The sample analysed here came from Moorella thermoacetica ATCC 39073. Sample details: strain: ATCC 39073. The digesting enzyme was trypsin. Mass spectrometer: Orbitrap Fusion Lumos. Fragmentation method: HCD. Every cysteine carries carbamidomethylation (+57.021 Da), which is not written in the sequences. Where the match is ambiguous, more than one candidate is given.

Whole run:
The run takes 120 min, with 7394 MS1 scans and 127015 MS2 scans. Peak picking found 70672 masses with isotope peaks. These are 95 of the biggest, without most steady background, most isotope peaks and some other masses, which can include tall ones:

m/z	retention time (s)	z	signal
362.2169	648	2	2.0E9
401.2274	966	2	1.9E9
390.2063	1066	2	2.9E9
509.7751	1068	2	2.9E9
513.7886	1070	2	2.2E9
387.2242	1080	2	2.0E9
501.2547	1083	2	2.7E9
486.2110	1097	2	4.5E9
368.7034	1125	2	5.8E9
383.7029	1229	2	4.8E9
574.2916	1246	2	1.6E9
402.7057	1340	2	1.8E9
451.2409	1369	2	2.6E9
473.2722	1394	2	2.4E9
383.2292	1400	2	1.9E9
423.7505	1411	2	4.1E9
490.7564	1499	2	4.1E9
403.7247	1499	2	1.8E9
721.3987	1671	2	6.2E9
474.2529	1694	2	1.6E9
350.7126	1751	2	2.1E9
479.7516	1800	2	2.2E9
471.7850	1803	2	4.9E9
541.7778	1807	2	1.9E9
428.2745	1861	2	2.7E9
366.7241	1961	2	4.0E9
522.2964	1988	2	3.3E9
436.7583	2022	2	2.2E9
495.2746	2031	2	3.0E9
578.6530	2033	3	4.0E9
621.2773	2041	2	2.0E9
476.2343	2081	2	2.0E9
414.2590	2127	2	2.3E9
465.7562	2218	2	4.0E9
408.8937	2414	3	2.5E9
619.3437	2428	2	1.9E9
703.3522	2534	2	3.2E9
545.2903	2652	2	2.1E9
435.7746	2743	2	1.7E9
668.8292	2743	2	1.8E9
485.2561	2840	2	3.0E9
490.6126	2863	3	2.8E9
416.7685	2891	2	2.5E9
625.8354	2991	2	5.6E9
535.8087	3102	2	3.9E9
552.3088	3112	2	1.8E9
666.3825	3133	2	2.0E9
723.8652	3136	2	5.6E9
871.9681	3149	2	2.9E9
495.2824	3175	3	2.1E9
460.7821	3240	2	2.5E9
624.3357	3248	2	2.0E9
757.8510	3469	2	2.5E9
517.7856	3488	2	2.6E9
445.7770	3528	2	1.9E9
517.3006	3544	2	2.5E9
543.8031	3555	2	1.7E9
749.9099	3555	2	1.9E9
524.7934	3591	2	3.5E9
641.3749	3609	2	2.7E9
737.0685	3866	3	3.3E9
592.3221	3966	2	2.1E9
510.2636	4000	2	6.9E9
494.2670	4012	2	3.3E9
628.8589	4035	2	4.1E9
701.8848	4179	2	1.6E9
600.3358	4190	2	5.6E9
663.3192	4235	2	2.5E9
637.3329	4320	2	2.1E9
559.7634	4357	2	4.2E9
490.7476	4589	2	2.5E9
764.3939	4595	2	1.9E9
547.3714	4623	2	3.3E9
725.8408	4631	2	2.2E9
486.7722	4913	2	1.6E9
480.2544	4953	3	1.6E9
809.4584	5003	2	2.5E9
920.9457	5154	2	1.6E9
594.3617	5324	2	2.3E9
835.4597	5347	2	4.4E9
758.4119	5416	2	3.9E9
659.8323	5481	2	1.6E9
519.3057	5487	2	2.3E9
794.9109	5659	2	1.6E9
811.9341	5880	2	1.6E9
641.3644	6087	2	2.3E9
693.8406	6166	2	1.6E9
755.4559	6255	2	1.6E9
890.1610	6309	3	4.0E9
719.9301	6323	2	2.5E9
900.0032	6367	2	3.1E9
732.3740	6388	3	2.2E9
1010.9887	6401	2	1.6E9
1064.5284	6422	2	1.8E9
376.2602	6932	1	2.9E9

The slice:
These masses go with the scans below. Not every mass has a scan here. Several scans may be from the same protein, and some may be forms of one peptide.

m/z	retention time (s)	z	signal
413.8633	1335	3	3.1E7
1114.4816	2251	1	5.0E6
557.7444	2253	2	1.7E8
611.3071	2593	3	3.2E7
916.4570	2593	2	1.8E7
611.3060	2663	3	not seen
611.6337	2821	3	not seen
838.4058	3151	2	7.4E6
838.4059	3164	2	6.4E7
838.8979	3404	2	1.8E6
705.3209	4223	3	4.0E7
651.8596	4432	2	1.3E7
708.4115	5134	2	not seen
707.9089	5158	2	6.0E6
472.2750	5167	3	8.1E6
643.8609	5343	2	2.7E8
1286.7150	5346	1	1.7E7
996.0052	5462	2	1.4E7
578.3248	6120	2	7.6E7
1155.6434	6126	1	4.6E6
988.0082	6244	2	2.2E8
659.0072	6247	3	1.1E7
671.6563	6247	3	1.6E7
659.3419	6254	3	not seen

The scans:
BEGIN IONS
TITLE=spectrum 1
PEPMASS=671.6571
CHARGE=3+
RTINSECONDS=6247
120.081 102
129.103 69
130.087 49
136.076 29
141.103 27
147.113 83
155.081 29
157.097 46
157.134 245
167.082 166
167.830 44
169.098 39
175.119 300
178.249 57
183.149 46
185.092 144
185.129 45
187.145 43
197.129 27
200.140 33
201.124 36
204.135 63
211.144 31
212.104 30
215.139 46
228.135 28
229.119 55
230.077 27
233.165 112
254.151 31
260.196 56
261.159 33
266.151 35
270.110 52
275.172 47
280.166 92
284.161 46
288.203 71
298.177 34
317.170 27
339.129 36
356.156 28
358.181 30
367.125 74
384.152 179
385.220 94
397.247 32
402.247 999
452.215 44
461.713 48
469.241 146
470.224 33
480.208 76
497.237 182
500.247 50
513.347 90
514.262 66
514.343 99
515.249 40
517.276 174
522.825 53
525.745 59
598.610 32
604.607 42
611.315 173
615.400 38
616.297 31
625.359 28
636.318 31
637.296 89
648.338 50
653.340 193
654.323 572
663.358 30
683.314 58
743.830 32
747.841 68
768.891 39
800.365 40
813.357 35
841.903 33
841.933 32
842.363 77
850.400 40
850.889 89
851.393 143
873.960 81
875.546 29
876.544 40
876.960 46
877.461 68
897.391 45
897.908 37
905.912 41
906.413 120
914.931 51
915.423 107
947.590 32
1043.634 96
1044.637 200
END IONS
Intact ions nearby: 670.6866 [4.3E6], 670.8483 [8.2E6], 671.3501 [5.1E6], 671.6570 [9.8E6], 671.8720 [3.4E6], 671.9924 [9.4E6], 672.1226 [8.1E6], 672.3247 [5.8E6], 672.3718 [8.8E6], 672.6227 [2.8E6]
Hits:
* AIQTLIEDQLSDEMLAGK + a calcium ion in place of two protons (+37.947 Da) (site open), probability 40%
Marked peaks: a2 157.134 | y15^2 13C 851.393 | y16-NH3^2 906.413 | y15^2 850.889 | y1 147.113 | y1-H2O 129.103 | y2 204.135 | y16^2 914.931 | y6 648.338 | y1-NH3 130.087 | y3 275.172 | b2 185.129 | y16-H2O^2 905.912 | y14^2 800.365 | y8 850.400 | y13^2 743.830

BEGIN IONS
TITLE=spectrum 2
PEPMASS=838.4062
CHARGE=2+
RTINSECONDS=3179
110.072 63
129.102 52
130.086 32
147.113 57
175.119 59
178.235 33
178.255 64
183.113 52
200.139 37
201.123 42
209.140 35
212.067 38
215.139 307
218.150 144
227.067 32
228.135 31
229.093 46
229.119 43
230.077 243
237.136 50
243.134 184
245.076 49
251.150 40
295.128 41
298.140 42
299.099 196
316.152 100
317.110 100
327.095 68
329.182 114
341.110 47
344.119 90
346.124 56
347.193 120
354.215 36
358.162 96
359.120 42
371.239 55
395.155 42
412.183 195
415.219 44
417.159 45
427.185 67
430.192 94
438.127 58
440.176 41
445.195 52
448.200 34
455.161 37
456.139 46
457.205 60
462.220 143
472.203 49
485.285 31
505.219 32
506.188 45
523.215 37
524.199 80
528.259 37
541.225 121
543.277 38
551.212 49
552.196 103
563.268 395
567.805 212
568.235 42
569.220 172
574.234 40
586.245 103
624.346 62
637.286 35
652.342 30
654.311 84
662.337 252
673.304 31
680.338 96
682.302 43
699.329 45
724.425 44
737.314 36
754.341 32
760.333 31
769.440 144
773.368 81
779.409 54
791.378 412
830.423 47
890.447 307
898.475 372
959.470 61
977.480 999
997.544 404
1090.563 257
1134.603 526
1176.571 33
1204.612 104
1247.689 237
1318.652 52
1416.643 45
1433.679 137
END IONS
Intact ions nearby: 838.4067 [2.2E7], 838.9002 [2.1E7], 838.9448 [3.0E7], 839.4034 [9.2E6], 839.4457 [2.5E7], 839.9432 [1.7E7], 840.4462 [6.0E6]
Hits:
* LEDNNLSVEVTDEAK, probability 99%
Marked peaks: y9 977.480 | y7 791.378 | y5 563.268 | a2 215.139 | y8 890.447 | y10 1090.563 | y6 662.337 | DN internal 230.077 | b2 243.134 | b5-NH3 569.220 | y2 218.150 | y4 462.220 | y13 1433.679 | y3 347.193 | y3-H2O 329.182 | y11 1204.612 | b5 586.245 | SVE internal 316.152 | b3 358.162 | DNN internal 344.119 | y7-H2O 773.368 | y9-H2O 959.470 | DNNL internal 457.205 | y1 147.113 | TDE internal 346.124 | y1-H2O 129.102 | y12 1318.652 | y4-NH3 445.195 | ED internal 245.076 | b4 472.203 | EDN-H2O internal 341.110 | NN internal 229.093 | y13-NH3 1416.643 | b6 699.329 | TDEA internal 417.159 | SVEV internal 415.219 | b6-NH3 682.302 | VE internal 229.119 | b5-H2O 568.235 | EDN internal 359.120 | SVE-H2O internal 298.140 | y2-NH3 201.123 | y2-H2O 200.139 | ED-H2O internal 227.067 | y1-NH3 130.086 | NL internal 228.135

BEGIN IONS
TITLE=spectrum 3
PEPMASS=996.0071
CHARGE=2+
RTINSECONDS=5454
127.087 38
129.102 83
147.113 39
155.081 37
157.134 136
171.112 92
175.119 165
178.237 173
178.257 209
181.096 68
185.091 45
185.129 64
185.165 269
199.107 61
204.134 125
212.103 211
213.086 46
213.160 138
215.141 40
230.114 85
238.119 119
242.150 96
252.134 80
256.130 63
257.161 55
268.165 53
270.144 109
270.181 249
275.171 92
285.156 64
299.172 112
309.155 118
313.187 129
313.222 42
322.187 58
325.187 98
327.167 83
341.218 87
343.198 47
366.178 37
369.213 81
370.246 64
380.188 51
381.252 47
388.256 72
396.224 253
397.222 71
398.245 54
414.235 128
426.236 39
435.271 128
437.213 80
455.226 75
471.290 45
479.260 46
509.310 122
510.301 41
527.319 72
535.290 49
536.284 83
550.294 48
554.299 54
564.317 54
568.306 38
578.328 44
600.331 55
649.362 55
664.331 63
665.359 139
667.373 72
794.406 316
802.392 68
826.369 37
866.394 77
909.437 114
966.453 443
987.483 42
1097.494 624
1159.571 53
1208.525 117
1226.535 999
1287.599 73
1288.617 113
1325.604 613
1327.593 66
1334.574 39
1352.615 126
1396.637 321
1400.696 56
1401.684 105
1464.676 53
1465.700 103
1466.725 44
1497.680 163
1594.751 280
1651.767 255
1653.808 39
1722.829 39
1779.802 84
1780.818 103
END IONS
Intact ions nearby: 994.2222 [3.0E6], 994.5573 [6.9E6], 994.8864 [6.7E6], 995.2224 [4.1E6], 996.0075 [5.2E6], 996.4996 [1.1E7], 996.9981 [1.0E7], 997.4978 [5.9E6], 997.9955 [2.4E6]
Hits:
* AIQTLIEDQLSDEM[Oxidation]LAGK, probability 90%
Marked peaks: b4-H2O 396.224 | a2 157.134 | b3 313.187 | b4 414.235 | y2 204.134 | b5-H2O 509.310 | y3 275.171 | y1-H2O 129.102 | y8 866.394 | y12-CH4SO 1287.599 | b5 527.319 | y4 388.256 | y8-CH4SO 802.392 | y4-H2O 370.246 | b2 185.129 | y6 664.331 | y13-CH4SO 1400.696 | y3-H2O 257.161 | y6-CH4SO 600.331 | y13 1464.676 | y5 535.290 | y5-CH4SO 471.290 | p-NH3^2 987.483 | y12-NH3 1334.574 | y1 147.113

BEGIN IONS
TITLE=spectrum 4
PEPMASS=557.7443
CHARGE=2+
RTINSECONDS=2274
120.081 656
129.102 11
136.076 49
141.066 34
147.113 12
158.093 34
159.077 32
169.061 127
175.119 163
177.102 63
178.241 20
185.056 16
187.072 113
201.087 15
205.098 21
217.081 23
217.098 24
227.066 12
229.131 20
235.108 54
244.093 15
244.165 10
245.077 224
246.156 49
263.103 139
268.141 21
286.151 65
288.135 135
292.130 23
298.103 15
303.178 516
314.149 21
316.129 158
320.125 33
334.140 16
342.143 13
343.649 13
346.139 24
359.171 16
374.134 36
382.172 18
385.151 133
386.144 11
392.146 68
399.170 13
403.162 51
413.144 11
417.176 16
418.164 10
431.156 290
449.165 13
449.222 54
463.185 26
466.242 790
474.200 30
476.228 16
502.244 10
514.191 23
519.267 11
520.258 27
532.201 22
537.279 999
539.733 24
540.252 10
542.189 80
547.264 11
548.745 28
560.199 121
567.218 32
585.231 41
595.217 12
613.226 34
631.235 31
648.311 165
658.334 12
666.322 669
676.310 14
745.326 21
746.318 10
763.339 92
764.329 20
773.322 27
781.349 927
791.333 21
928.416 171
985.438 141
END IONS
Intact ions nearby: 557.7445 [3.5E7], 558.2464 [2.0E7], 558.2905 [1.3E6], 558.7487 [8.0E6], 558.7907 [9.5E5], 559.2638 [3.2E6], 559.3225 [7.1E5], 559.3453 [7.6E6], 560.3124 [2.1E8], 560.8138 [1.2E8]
Hits:
* EGFDEAYGAR, probability 99%
Marked peaks: y5 537.279 | y7 781.349 | y4 466.242 | y6 666.322 | F immonium 120.081 | y3 303.178 | b4-H2O 431.156 | DE internal 245.077 | y8 928.416 | y6-H2O 648.311 | y1 175.119 | b3-H2O 316.129 | y9 985.438 | FD internal 263.103 | b2-H2O 169.061 | b5-H2O 560.199 | b2 187.072 | y7-H2O 763.339 | FDE internal 392.146 | y3-NH3 286.151 | GF-CO internal 177.102 | AY internal 235.108 | y2 246.156 | Y immonium 136.076 | FDE-H2O internal 374.134 | y1-NH3 158.093 | GFD internal 320.125 | a2 159.077 | b6-H2O 631.235 | p-H2O^2 548.745 | FDEA internal 463.185 | AYG internal 292.130 | DE-CO internal 217.081 | GF internal 205.098 | y7-NH3 764.329 | y2-NH3 229.131 | y7-H2O^2 382.172 | b3 334.140 | EA internal 201.087 | b4 449.165 | DE-H2O internal 227.066

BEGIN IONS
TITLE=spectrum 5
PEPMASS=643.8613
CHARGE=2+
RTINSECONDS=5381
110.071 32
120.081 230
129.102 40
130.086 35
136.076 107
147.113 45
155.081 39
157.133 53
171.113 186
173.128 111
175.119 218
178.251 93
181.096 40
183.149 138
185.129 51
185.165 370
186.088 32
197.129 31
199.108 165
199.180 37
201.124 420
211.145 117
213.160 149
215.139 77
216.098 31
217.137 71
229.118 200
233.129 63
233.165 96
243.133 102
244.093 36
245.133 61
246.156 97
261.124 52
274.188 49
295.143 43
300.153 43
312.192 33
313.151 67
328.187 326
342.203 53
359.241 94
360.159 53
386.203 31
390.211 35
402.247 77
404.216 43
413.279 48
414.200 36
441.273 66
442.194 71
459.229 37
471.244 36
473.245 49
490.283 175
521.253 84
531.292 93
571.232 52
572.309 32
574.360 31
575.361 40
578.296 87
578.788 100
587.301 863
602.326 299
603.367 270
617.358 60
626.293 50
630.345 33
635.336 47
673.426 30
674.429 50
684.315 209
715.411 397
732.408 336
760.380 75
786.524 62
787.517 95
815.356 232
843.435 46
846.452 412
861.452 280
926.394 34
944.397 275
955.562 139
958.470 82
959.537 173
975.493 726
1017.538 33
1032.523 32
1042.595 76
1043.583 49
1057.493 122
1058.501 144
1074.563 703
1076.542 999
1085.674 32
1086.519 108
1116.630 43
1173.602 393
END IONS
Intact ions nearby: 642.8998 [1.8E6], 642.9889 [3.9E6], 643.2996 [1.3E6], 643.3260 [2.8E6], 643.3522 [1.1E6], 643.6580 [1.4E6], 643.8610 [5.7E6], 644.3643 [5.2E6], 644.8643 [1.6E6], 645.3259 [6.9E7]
Hits:
* IVDLMLAELNR, probability 99%
Marked peaks: y9 1074.563 | y7 846.452 | y6 715.411 | a2 185.165 | b3 328.187 | y5 602.326 | y1 175.119 | y8 959.537 | b2 213.160 | y4 531.292 | y3 402.247 | b4 441.273 | DLM internal 360.159 | DLML internal 473.245 | a4 413.279 | VDLM internal 459.229 | b5 572.309
Likely interfering peptide: DIIEMYMNTR (2+), giving b2 229.118 | b3 342.203 | y3 390.211 | b4 471.244 | y4 521.253 | y5 684.315 | y6 815.356 | y7 944.397

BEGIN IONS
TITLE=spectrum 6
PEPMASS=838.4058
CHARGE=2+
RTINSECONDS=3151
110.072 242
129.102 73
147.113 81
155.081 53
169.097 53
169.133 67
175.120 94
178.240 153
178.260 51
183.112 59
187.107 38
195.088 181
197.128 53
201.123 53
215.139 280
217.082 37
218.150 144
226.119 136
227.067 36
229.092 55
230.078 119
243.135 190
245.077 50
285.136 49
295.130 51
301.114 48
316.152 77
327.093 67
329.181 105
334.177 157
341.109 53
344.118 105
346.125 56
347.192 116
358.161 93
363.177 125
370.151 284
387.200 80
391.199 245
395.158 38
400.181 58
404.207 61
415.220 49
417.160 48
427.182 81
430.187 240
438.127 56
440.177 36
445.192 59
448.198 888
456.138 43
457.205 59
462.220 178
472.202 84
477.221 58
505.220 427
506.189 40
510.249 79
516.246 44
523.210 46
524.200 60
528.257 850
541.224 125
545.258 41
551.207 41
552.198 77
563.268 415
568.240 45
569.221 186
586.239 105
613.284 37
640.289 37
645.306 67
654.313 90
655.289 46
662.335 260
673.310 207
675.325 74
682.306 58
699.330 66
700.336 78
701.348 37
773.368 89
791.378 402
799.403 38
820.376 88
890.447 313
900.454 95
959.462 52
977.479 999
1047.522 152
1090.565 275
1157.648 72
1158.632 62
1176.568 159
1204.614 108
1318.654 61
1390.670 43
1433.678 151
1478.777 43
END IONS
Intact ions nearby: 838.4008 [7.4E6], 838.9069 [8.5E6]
Same precursor as scan 2 and at about the same time. Recurring here: scan 2's y6, y7, y8, y9, y10, y11, y12 and y13.
Hits:
* LEDNNLSVEVTDEAK, probability 99%
Marked peaks: y9 977.479 | y5 563.268 | y7 791.378 | y8 890.447 | a2 215.139 | y10 1090.565 | y6 662.335 | b2 243.135 | b5-NH3 569.221 | y4 462.220 | y13 1433.678 | y2 218.150 | y3 347.192 | y11 1204.614 | DNN internal 344.118 | y3-H2O 329.181 | b3 358.161 | y7-H2O 773.368 | b4 472.202 | y1 147.113 | SVE internal 316.152 | y1-H2O 129.102 | y6-NH3 645.306 | b6 699.330 | y12 1318.654 | y4-NH3 445.192 | DNNL internal 457.205 | b6-NH3 682.306 | TDE internal 346.125 | y2-NH3 201.123 | y9-H2O 959.462 | SVEV internal 415.220 | TDEA internal 417.160 | b5-H2O 568.240 | y5-H2O 545.258

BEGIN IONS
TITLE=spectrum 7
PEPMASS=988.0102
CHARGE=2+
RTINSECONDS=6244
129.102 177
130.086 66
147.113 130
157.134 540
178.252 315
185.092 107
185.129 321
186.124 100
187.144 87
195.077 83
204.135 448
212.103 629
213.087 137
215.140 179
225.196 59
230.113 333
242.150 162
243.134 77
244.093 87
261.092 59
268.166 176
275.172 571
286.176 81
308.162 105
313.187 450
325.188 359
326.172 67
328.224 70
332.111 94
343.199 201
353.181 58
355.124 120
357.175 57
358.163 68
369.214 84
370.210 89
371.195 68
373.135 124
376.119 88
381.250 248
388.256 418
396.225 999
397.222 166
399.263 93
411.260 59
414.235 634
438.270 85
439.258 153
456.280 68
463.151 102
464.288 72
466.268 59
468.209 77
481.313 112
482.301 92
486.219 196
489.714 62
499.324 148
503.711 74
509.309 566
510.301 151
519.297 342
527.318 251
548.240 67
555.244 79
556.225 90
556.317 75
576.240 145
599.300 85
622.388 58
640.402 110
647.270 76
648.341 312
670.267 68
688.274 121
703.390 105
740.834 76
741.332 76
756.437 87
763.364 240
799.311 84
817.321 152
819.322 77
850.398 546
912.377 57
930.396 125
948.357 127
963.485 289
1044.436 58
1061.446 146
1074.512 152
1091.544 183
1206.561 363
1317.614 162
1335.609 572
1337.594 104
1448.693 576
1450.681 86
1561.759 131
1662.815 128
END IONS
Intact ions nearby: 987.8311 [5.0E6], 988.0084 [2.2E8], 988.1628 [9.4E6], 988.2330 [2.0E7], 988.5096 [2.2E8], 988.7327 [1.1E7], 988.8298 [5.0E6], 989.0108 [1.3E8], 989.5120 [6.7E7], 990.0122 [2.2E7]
Relative to scan 3, this peptide measures about 15.99 Da lighter. The peaks in common include that scan's b2, b3, b4, b5, y1, y2, y3 and y4. Moved by the same mass: that scan's y5 to 519.297, y6 to 648.341, y8 to 850.398, y13 to 1448.693.
Hits:
* AIQTLIEDQLSDEMLAGK, probability 99%
Marked peaks: b4-H2O 396.225 | b4 414.235 | QT-H2O internal 212.103 | y13 1448.693 | y12 1335.609 | y3 275.172 | b5-H2O 509.309 | y8 850.398 | a2 157.134 | b3 313.187 | y2 204.135 | y4 388.256 | y11 1206.561 | IQT-H2O internal 325.188 | y5 519.297 | QT internal 230.113 | b2 185.129 | y6 648.341 | y9 963.485 | b5 527.318 | y7 763.364 | IQT internal 343.199 | IEDQ internal 486.219 | y10 1091.544 | TL internal 215.140 | y1-H2O 129.102 | IQ internal 242.150 | y10-NH3 1074.512 | a5 499.324 | y1 147.113 | y15 1662.815 | EDQ internal 373.135 | EDQ-H2O internal 355.124 | b6 640.402 | SDEM internal 463.151 | y2-H2O 186.124 | SDE internal 332.111 | DEM internal 376.119 | DQ internal 244.093 | TL-CO internal 187.144 | IE internal 243.134 | TLI internal 328.224 | IED internal 358.163 | IQTL internal 456.280 | y1-NH3 130.086 | EM internal 261.092 | b6-H2O 622.388 | DQL internal 357.175

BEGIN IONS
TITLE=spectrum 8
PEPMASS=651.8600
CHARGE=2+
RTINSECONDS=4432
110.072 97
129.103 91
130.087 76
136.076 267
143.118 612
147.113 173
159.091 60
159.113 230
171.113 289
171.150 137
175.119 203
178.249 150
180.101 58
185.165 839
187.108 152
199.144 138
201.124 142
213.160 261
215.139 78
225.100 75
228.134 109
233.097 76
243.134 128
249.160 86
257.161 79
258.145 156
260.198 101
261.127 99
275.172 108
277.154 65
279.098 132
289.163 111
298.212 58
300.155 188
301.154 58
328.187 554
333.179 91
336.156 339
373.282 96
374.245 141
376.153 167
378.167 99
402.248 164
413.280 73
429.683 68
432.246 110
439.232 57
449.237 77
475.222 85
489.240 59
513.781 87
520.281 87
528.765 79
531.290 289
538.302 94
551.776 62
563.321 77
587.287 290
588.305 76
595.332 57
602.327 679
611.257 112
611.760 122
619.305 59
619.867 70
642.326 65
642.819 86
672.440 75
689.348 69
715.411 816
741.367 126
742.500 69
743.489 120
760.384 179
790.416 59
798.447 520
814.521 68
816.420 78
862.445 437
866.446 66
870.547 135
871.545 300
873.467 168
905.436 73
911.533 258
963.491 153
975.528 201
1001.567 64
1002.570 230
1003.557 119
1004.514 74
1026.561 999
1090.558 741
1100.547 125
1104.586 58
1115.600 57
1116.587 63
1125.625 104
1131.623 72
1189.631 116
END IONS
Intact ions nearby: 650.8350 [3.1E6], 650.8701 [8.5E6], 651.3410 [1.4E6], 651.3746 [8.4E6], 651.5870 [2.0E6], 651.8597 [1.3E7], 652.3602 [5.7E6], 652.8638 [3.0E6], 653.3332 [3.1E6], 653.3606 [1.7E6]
Relative to scan 5, the neutral mass is about 16.00 Da heavier. The peaks in common include scan 5's b2, b3, y1, y3, y4, y5 and y6. Shifted by that mass: that scan's b5 to 588.305, y7 to 862.445, y8 to 975.528, y9 to 1090.558.
Hits:
* IVDLM[Oxidation]LAELNR, probability 99%
Marked peaks: y9-CH4SO 1026.561 | a2 185.165 | y6 715.411 | y9 1090.558 | y5 602.327 | b3 328.187 | y7-CH4SO 798.447 | y7 862.445 | y4 531.290 | b2 213.160 | y8-CH4SO 911.533 | y1 175.119 | y8 975.528 | DLM[Oxidation] internal 376.153 | y3 402.248 | y10 1189.631 | y2 289.163 | y10-CH4SO 1125.625 | VDLM[Oxidation] internal 475.222 | b5 588.305 | DLM[Oxidation]L internal 489.240

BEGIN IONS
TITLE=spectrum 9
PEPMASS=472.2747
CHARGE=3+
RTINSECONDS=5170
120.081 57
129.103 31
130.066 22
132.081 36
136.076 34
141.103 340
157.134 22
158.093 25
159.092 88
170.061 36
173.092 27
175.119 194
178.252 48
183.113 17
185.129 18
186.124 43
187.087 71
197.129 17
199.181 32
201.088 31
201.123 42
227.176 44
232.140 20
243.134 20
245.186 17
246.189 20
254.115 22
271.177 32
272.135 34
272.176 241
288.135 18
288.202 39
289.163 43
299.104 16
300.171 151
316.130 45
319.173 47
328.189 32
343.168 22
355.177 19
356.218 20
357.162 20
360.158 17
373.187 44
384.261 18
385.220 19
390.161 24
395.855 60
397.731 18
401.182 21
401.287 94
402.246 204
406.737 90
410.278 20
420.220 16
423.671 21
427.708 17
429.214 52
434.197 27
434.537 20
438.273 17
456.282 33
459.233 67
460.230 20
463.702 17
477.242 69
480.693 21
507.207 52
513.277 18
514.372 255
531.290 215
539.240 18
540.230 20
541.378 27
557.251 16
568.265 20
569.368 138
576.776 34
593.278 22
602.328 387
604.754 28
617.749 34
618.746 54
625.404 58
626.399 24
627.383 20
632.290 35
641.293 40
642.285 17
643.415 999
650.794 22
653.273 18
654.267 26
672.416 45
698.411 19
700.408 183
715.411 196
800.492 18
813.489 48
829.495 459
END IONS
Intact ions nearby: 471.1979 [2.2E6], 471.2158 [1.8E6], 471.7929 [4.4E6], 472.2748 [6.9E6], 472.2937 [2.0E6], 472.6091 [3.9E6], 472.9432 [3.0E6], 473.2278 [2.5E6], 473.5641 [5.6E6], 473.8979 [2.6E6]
Against scan 5, the neutral mass is about 128.09 Da heavier. Shared peaks include scan 5's y1, y3, y4, y5 and y6. Shifted by that mass: scan 5's b3 to 456.282 (b4 here), b4 to 569.368 (b5 here), b5 to 700.408 (b6 here).
Hits:
* KIVDLMLAELNR, probability 99%
Marked peaks: y5 602.328 | y4 531.290 | y3 402.246 | y6 715.411 | y1 175.119 | b6 700.408 | b5 569.368 | b7 813.489 | a6 672.416 | y2 289.163 | y2-NH3 272.135 | b4 456.282 | IVD internal 328.189 | y1-NH3 158.093 | y3-NH3 385.220 | y4-H2O 513.277 | DLM internal 360.158 | b4-H2O 438.273
Likely interfering peptide: IWEIILR (2+), giving y2 288.202 | b2 300.171 | y3 401.287 | b3 429.214 | y4 514.372 | y5 643.415 | y6 829.495

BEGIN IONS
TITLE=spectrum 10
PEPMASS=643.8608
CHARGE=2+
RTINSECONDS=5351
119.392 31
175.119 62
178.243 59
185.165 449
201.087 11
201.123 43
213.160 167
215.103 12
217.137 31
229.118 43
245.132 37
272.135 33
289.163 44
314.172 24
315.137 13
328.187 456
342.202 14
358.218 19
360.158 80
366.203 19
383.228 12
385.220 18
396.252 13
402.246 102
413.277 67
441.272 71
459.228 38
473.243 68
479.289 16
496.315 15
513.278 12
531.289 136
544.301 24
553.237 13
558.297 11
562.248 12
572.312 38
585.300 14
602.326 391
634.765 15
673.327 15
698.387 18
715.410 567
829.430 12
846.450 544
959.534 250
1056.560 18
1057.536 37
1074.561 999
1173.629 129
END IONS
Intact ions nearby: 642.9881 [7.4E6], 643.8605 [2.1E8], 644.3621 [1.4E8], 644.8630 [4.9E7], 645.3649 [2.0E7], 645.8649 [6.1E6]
The same precursor as scan 5 and at about the same time. Recurring here: scan 5's y1, y3, y4, y5, y6, y7, y8 and y9.
Hits:
* IVDLMLAELNR, probability 99%
Marked peaks: y9 1074.561 | y6 715.410 | y7 846.450 | b3 328.187 | a2 185.165 | y5 602.326 | y8 959.534 | b2 213.160 | y4 531.289 | y10 1173.629 | y3 402.246 | DLM internal 360.158 | b4 441.272 | DLML internal 473.243 | a4 413.277 | y1 175.119 | y2 289.163 | DL internal 229.118 | DL-CO internal 201.123 | b5 572.312 | VDLM internal 459.228 | y9-NH3 1057.536 | LM internal 245.132 | y2-NH3 272.135 | LM-CO internal 217.137 | LAE internal 314.172 | LML internal 358.218 | y6-NH3 698.387 | y3-NH3 385.220 | y9-H2O 1056.560 | y5-NH3 585.300 | y4-H2O 513.278 | VD internal 215.103 | y7-NH3 829.430 | AE internal 201.087

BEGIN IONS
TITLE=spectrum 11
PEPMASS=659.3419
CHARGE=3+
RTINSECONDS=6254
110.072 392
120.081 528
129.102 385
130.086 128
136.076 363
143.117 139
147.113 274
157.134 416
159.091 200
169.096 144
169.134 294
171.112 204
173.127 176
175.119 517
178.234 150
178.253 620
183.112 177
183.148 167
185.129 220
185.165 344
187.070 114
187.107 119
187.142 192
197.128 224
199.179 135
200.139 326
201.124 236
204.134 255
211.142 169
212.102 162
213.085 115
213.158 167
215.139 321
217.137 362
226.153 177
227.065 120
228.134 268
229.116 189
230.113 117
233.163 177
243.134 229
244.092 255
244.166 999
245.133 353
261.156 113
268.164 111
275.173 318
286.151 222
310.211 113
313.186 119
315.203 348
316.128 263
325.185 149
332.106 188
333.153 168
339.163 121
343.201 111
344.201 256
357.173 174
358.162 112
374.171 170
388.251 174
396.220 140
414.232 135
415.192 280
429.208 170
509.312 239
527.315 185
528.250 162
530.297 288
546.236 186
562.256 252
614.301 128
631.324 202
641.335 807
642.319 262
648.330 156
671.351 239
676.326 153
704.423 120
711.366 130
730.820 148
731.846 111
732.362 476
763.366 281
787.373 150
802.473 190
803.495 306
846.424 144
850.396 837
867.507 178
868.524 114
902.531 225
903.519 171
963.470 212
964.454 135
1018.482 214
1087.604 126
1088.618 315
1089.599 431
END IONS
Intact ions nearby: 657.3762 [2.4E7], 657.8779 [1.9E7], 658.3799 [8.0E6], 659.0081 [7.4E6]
Hits:
* AIQTLIEDQLSDEMLAGK selected as M+1, probability 99%
Marked peaks: y8 850.396 | a2 157.134 | y1-H2O 129.102 | y3 275.173 | y7 763.366 | y1 147.113 | y2 204.134 | b5-H2O 509.312 | b2 185.129 | y9 963.470 | y6-NH3 631.324 | b5 527.315 | y4 388.251 | y6 648.330 | b4-H2O 396.220 | b4 414.232 | y1-NH3 130.086 | y2-NH3 187.107 | b3 313.186

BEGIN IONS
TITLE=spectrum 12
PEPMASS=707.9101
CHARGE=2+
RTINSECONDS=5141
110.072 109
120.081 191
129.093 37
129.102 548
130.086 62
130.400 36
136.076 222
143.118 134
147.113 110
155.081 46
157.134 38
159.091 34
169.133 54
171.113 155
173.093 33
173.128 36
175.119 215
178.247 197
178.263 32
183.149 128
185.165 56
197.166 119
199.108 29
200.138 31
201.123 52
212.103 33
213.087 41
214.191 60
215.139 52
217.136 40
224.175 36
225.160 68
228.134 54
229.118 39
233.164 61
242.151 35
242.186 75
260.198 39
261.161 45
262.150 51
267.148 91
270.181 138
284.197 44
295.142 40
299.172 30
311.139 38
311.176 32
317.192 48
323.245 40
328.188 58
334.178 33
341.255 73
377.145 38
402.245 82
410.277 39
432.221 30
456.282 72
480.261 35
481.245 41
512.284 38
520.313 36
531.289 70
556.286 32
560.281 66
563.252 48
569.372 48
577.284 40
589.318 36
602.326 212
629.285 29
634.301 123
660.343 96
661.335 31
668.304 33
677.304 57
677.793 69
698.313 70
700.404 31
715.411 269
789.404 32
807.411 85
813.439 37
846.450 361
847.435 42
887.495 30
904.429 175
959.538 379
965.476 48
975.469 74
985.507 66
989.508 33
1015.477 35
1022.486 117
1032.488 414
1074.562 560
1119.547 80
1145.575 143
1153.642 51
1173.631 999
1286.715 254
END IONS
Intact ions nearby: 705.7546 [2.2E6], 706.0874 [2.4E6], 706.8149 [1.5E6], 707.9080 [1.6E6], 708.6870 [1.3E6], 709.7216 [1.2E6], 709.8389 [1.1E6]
Same neutral mass as scan 9, in a different charge state and at about the same time. Recurring here: that scan's b4, b6, y1, y3, y4, y5 and y6.
Hits:
* KIVDLMLAELNR, probability 99%
Marked peaks: y10 1173.631 | y9 1074.562 | y8 959.538 | y7 846.450 | y6 715.411 | y11 1286.715 | y1 175.119 | y5 602.326 | y3 402.245 | b2 242.186 | b3 341.255 | b4 456.282 | y4 531.289 | b2-NH3 225.160 | a2 214.191 | IVD internal 328.188 | b3-H2O 323.245 | b2-H2O 224.175 | b6 700.404
Likely interfering peptide: VAVIGAGNVAMDAAR (2+), giving b2 171.113 | b3 270.181 | y3 317.192 | y4 432.221 | y6 634.301 | y9 904.429 | y10 975.469 | y11 1032.488 | y12 1145.575

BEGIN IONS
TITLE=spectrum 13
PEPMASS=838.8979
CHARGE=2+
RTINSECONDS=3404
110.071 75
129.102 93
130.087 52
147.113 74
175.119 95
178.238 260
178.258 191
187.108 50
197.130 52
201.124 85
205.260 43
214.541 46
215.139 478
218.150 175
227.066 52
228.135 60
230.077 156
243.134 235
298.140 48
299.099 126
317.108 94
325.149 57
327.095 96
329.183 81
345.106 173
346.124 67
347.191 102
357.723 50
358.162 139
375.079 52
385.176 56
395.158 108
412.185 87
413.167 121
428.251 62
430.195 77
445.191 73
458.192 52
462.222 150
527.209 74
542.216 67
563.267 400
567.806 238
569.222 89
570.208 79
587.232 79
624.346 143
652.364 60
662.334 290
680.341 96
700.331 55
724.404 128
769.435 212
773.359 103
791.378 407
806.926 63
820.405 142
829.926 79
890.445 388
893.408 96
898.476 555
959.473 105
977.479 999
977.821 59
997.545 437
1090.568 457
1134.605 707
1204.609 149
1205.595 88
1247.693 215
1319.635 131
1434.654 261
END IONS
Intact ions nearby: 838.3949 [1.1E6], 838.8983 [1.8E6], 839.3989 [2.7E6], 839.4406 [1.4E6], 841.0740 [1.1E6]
Compared with scan 2, the neutral mass is about 0.98 Da heavier. Shared peaks include that scan's y4, y5, y6, y7, y8, y9, y10 and y11. Moved by the same mass: that scan's b5 to 587.232, y12 to 1319.635, y13 to 1434.654.
Hits:
* LEDN[Deamidated]NLSVEVTDEAK, probability 60%
* LEDNN[Deamidated]LSVEVTDEAK, probability 40%
The doubt is over which residue is modified.
Marked peaks (first sequence): y9 977.479 | a2 215.139 | y10 1090.568 | y7 791.378 | y5 563.267 | y8 890.445 | y6 662.334 | y13 1434.654 | b2 243.134 | y2 218.150 | DN[Deamidated]N internal 345.106 | N[Deamidated]N internal 230.077 | y4 462.222 | y11 1204.609 | b3 358.162 | y12 1319.635 | y9-H2O 959.473 | y3 347.191 | y1-H2O 129.102 | b5-H2O 569.222 | y2-NH3 201.124 | y3-H2O 329.183 | b5-NH3 570.208 | b5 587.232 | N[Deamidated]NLS internal 430.195 | y1 147.113 | y4-NH3 445.191 | TDE internal 346.124 | NL internal 228.135 | y1-NH3 130.087 | SV internal 187.108

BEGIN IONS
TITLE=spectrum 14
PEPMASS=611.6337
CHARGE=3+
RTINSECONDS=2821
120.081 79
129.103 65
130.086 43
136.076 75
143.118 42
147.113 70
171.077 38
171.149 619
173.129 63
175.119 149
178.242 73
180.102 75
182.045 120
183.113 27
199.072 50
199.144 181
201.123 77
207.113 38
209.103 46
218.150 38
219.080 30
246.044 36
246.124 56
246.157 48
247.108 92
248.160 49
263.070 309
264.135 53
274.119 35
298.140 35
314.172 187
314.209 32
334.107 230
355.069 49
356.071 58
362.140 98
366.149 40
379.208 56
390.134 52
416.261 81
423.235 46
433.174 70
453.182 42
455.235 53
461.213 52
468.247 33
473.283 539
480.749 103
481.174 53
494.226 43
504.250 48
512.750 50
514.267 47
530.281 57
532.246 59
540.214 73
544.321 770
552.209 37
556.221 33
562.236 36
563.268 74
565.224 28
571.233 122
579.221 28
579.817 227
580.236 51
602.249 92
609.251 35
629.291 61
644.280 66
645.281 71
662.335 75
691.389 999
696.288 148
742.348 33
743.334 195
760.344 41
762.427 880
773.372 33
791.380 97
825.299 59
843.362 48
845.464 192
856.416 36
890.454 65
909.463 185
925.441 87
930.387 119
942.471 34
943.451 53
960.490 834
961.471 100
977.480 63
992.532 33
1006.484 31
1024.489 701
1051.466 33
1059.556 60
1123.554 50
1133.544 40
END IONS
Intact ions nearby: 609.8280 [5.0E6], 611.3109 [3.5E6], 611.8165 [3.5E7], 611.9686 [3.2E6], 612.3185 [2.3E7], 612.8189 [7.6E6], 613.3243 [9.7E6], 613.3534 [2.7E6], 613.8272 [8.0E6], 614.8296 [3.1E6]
Relative to scan 2, this peptide measures about 157.08 Da heavier. The peaks in common include that scan's y1, y2, y5, y6, y7, y8 and y9. Moved by the same mass: scan 2's b4 to 629.291 (b5 here), b5 to 743.334 (b6 here), b6 to 856.416 (b7 here).
Hits:
* RLEDN[Deamidated]NLSVEVTDEAK, probability 90%
Marked peaks: b6 743.334 | y7 791.380 | b8-H2O 925.441 | y2-NH3 201.123 | y6 662.335 | y5 563.268 | y1 147.113 | y1-H2O 129.103 | y8 890.454 | y9 977.480 | b5 629.291 | b8 943.451 | b4 514.267 | y1-NH3 130.086 | y2 218.150 | b7 856.416 | y7-H2O 773.372

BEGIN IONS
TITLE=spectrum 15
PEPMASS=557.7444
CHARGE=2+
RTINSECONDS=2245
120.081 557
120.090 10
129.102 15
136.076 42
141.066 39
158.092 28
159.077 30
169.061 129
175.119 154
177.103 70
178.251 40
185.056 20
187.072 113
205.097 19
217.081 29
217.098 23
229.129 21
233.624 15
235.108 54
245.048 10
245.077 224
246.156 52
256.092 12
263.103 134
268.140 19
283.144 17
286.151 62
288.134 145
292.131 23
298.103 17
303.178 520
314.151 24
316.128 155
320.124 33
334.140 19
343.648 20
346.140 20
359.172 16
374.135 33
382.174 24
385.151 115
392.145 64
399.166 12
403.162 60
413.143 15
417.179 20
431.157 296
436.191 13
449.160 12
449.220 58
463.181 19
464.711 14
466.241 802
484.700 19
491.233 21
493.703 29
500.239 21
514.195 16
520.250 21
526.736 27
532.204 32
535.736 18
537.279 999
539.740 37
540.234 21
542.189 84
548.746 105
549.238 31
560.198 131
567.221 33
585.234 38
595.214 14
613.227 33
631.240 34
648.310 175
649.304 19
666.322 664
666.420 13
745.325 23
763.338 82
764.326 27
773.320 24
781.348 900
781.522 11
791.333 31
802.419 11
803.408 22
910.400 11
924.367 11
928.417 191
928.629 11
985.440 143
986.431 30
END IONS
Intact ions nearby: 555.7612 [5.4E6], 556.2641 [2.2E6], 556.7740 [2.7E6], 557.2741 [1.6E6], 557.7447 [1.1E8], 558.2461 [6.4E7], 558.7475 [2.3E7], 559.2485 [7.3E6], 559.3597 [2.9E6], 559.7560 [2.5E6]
Same precursor as scan 4 and at about the same time. Recurring here: that scan's y2, y3, y4, y5, y6, y7, y8 and y9.
Hits:
* EGFDEAYGAR, probability 99%
Marked peaks: y5 537.279 | y7 781.348 | y4 466.241 | y6 666.322 | F immonium 120.081 | y3 303.178 | b4-H2O 431.157 | DE internal 245.077 | y8 928.417 | y6-H2O 648.310 | b3-H2O 316.128 | y1 175.119 | y9 985.440 | FD internal 263.103 | b5-H2O 560.198 | b2-H2O 169.061 | b2 187.072 | y7-H2O 763.338 | GF-CO internal 177.103 | FDE internal 392.145 | y3-NH3 286.151 | y4-NH3 449.220 | AY internal 235.108 | y2 246.156 | Y immonium 136.076 | b6-H2O 631.240 | FDE-H2O internal 374.135 | GFD internal 320.124 | a2 159.077 | DE-CO internal 217.081 | y1-NH3 158.092 | y7-NH3 764.326 | y7-H2O^2 382.174 | AYG internal 292.131 | y2-NH3 229.129 | y5-NH3 520.250 | b3 334.140 | GF internal 205.097 | FDEA internal 463.181 | y8^2 464.711 | y8-H2O 910.400

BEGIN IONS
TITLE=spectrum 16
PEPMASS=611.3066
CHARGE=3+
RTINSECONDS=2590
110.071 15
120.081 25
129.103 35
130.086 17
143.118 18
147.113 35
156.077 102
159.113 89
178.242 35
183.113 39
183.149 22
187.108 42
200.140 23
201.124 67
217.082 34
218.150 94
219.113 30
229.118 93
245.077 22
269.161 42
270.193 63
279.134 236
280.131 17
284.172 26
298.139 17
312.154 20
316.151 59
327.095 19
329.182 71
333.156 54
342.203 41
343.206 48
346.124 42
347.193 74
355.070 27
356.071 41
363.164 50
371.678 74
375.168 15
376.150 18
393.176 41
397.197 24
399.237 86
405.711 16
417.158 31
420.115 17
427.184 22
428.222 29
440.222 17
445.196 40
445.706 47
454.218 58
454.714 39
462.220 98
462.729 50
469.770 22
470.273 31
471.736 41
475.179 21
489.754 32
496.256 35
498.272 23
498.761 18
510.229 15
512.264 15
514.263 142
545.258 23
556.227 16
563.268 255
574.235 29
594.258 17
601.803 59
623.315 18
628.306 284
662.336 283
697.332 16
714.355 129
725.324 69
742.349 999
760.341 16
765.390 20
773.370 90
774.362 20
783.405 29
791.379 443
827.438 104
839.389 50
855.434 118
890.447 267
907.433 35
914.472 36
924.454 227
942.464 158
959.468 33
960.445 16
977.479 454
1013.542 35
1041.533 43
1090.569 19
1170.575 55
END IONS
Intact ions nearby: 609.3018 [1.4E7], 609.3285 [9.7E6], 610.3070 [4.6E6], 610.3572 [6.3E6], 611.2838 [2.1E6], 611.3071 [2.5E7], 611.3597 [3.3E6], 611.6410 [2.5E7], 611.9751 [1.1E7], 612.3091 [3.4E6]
Against scan 14, the neutral mass is about 0.98 Da lighter. The peaks in common include scan 14's b4, y1, y2, y5, y6, y7, y8 and y9. Moved by the same mass: scan 14's b5 to 628.306, b6 to 742.349, b7 to 855.434, b8 to 942.464.
Hits:
* RLEDNNLSVEVTDEAK, probability 99%
Marked peaks: b6 742.349 | y9 977.479 | y7 791.379 | b5 628.306 | y6 662.336 | y8 890.447 | y5 563.268 | b8-H2O 924.454 | b8 942.464 | b4 514.263 | a6 714.355 | b7 855.434 | a7 827.438 | y4 462.220 | y2 218.150 | VE internal 229.118 | y7-H2O 773.370 | SV-CO internal 159.113 | b3 399.237 | b6^2 371.678 | y3 347.193 | y3-H2O 329.182 | b6-NH3 725.324 | y2-NH3 201.124 | b2 270.193 | SVE internal 316.151 | b10 1170.575 | b6-NH3^2 363.164 | b8-H2O^2 462.729 | b9 1041.533 | TDE internal 346.124 | SV internal 187.108 | b8^2 471.736 | y4-NH3 445.196 | a8 914.472 | y1 147.113 | y1-H2O 129.103 | b4-H2O 496.256 | a9 1013.542 | TD internal 217.082 | y9-H2O 959.468 | b7^2 428.222 | y5-H2O 545.258 | y2-H2O 200.140 | ED internal 245.077 | y10 1090.569 | y1-NH3 130.086 | SVE-H2O internal 298.139 | y9-NH3 960.445 | b9-H2O^2 512.264

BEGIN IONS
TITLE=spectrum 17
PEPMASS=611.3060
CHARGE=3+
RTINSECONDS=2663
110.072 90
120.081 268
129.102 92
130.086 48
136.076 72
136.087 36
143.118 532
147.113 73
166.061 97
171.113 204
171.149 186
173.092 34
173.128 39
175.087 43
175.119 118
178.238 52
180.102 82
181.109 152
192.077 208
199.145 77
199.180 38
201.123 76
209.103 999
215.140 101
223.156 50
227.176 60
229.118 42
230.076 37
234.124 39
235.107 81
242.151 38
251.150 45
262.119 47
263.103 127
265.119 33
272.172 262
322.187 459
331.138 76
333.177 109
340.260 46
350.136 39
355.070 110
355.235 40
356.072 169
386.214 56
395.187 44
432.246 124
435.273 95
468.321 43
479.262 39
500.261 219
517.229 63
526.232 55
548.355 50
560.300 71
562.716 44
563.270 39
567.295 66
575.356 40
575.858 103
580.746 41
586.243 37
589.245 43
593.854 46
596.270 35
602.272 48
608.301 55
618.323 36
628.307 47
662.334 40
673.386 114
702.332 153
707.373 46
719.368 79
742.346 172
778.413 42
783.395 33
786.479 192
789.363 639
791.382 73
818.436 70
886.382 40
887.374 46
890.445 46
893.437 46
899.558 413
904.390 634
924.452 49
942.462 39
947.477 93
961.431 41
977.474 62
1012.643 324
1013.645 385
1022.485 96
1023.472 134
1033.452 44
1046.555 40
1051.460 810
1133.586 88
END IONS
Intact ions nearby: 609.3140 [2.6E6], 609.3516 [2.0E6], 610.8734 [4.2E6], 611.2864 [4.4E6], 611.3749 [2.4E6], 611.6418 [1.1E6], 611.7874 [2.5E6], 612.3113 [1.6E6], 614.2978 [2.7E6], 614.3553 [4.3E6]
The same precursor as scan 16. Recurring here: that scan's b6, b8, y1, y5, y6, y7, y8 and y9.
Hits:
* RLEDNNLSVEVTDEAK, probability 90%
Marked peaks: b6 742.346 | y1-H2O 129.102 | y2-NH3 201.123 | y1 147.113 | y7 791.382 | y9 977.474 | b8-H2O 924.452 | y1-NH3 130.086 | b5 628.307 | y8 890.445 | y6 662.334 | b8 942.462 | y5 563.270
Likely interfering peptide: AHIIILQVGEK (2+), giving b2 209.103 | b3 322.187 | y3 333.177 | y4 432.246 | b4 435.273 | b5 548.355 | y5 560.300 | y6 673.386 | y8 899.558 | y9 1012.643

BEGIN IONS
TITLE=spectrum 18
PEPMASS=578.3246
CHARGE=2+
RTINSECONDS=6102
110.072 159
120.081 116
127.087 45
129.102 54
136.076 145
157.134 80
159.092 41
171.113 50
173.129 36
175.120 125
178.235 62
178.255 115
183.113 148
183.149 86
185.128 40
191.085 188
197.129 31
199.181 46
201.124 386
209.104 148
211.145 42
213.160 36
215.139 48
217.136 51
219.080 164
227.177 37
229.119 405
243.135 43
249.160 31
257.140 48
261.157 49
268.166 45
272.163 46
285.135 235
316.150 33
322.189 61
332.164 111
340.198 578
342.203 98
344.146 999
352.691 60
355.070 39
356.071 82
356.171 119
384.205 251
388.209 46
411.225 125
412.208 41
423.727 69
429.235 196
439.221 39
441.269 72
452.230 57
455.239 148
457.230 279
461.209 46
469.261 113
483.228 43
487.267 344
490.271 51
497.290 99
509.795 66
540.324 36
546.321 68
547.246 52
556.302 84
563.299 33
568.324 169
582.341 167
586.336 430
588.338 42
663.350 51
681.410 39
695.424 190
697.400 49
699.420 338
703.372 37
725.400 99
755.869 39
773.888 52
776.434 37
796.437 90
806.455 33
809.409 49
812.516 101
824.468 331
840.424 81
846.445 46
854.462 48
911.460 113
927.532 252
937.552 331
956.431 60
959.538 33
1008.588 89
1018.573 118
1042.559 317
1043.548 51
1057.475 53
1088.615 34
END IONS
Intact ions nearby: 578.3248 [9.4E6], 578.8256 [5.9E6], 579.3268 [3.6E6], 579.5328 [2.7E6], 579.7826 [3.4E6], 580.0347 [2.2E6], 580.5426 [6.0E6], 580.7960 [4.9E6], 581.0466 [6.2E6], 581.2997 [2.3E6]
Hits:
* IDDLIVFHAL, probability 99%
Marked peaks: b3 344.146 | y3 340.198 | y5 586.336 | b2 229.119 | a2 201.124 | y4 487.267 | y6 699.420 | y9 1042.559 | b4 457.230 | y8 927.532 | VFH internal 384.205 | FH internal 285.135 | a4 429.235 | H immonium 110.072 | HA internal 209.104 | VFHA internal 455.239 | FHA internal 356.171 | F immonium 120.081 | IVFH internal 497.290 | DLI internal 342.203 | DLIV internal 441.269 | y3-H2O 322.189 | FH-CO internal 257.140 | LI-CO internal 199.181 | y2-H2O 185.128 | b4-H2O 439.221 | LI internal 227.177 | IV internal 213.160 | a3 316.150

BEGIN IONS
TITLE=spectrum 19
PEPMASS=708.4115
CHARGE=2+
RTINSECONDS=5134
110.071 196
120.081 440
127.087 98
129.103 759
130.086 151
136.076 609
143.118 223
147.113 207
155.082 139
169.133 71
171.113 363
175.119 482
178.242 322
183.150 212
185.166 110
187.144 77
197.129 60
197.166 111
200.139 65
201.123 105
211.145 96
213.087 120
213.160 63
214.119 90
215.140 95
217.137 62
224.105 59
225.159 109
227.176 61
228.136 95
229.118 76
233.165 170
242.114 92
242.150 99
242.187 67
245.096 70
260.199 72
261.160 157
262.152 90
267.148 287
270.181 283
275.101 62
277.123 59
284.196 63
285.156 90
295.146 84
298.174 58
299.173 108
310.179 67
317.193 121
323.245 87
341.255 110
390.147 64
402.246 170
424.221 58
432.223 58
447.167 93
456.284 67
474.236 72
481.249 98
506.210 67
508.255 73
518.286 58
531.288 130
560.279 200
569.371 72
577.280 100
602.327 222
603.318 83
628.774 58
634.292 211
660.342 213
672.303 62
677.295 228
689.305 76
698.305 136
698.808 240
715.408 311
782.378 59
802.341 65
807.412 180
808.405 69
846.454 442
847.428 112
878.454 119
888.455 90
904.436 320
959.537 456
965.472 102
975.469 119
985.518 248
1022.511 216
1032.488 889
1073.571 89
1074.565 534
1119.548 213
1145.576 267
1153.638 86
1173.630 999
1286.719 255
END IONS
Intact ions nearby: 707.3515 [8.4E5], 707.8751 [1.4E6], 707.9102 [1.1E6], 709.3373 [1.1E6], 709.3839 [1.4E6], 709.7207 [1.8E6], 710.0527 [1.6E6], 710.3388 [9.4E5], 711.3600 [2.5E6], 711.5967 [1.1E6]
Hits:
* KIVDLMLAELNR selected as M+1, probability 99%
Marked peaks: y10 1173.630 | y9 1074.565 | y1 175.119 | y8 959.537 | y7 846.454 | y6 715.408 | y11 1286.719 | y5 602.327 | y3 402.246 | y4 531.288 | b3 341.255 | b2-NH3 225.159 | b3-H2O 323.245 | b5 569.371 | b4 456.284 | b2 242.187

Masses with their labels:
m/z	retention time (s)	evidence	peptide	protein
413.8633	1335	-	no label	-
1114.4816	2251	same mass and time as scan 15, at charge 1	EGFDEAYGAR	ATPases with chaperone activity, ATP-binding subunit (Q2RM39)
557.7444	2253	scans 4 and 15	EGFDEAYGAR	ATPases with chaperone activity, ATP-binding subunit (Q2RM39)
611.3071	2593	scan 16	RLEDNNLSVEVTDEAK	ATPases with chaperone activity, ATP-binding subunit (Q2RM39)
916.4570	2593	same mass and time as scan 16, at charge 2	RLEDNNLSVEVTDEAK	ATPases with chaperone activity, ATP-binding subunit (Q2RM39)
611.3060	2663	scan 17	RLEDNNLSVEVTDEAK	ATPases with chaperone activity, ATP-binding subunit (Q2RM39)
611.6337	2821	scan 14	RLEDN[Deamidated]NLSVEVTDEAK	ATPases with chaperone activity, ATP-binding subunit (Q2RM39)
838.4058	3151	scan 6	LEDNNLSVEVTDEAK	ATPases with chaperone activity, ATP-binding subunit (Q2RM39)
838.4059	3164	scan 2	LEDNNLSVEVTDEAK	ATPases with chaperone activity, ATP-binding subunit (Q2RM39)
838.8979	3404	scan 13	LEDN[Deamidated]NLSVEVTDEAK (site uncertain)	ATPases with chaperone activity, ATP-binding subunit (Q2RM39)
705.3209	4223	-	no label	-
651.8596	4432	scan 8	IVDLM[Oxidation]LAELNR	ATPases with chaperone activity, ATP-binding subunit (Q2RM39)
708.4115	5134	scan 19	KIVDLMLAELNR selected as M+1	ATPases with chaperone activity, ATP-binding subunit (Q2RM39)
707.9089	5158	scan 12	KIVDLMLAELNR	ATPases with chaperone activity, ATP-binding subunit (Q2RM39)
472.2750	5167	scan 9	KIVDLMLAELNR	ATPases with chaperone activity, ATP-binding subunit (Q2RM39)
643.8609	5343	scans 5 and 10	IVDLMLAELNR	ATPases with chaperone activity, ATP-binding subunit (Q2RM39)
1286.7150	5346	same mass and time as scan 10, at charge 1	IVDLMLAELNR	ATPases with chaperone activity, ATP-binding subunit (Q2RM39)
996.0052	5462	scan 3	AIQTLIEDQLSDEM[Oxidation]LAGK	ATPases with chaperone activity, ATP-binding subunit (Q2RM39)
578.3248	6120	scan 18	IDDLIVFHAL	ATPases with chaperone activity, ATP-binding subunit (Q2RM39)
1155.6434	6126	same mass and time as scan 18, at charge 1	IDDLIVFHAL	ATPases with chaperone activity, ATP-binding subunit (Q2RM39)
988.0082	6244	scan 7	AIQTLIEDQLSDEMLAGK	ATPases with chaperone activity, ATP-binding subunit (Q2RM39)
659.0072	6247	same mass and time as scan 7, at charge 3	AIQTLIEDQLSDEMLAGK	ATPases with chaperone activity, ATP-binding subunit (Q2RM39)
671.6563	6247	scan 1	AIQTLIEDQLSDEMLAGK with a calcium ion in place of two protons (+37.947 Da) (unlocalised) (only a guess)	ATPases with chaperone activity, ATP-binding subunit (Q2RM39), if the peptide is right
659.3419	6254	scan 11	AIQTLIEDQLSDEMLAGK selected as M+1	ATPases with chaperone activity, ATP-binding subunit (Q2RM39)

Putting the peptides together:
- Scans 2, 3, 4, 5, 6, 7, 8, 9, 10, 11, 12, 13, 14, 15, 16, 17, 18 and 19: 7 peptides of ATPases with chaperone activity, ATP-binding subunit (Moth_0162, Q2RM39). These scans cover residues 738-747, 754-781, 787-796 and 801-818 of its 840 residues. Scan 1 may belong here too.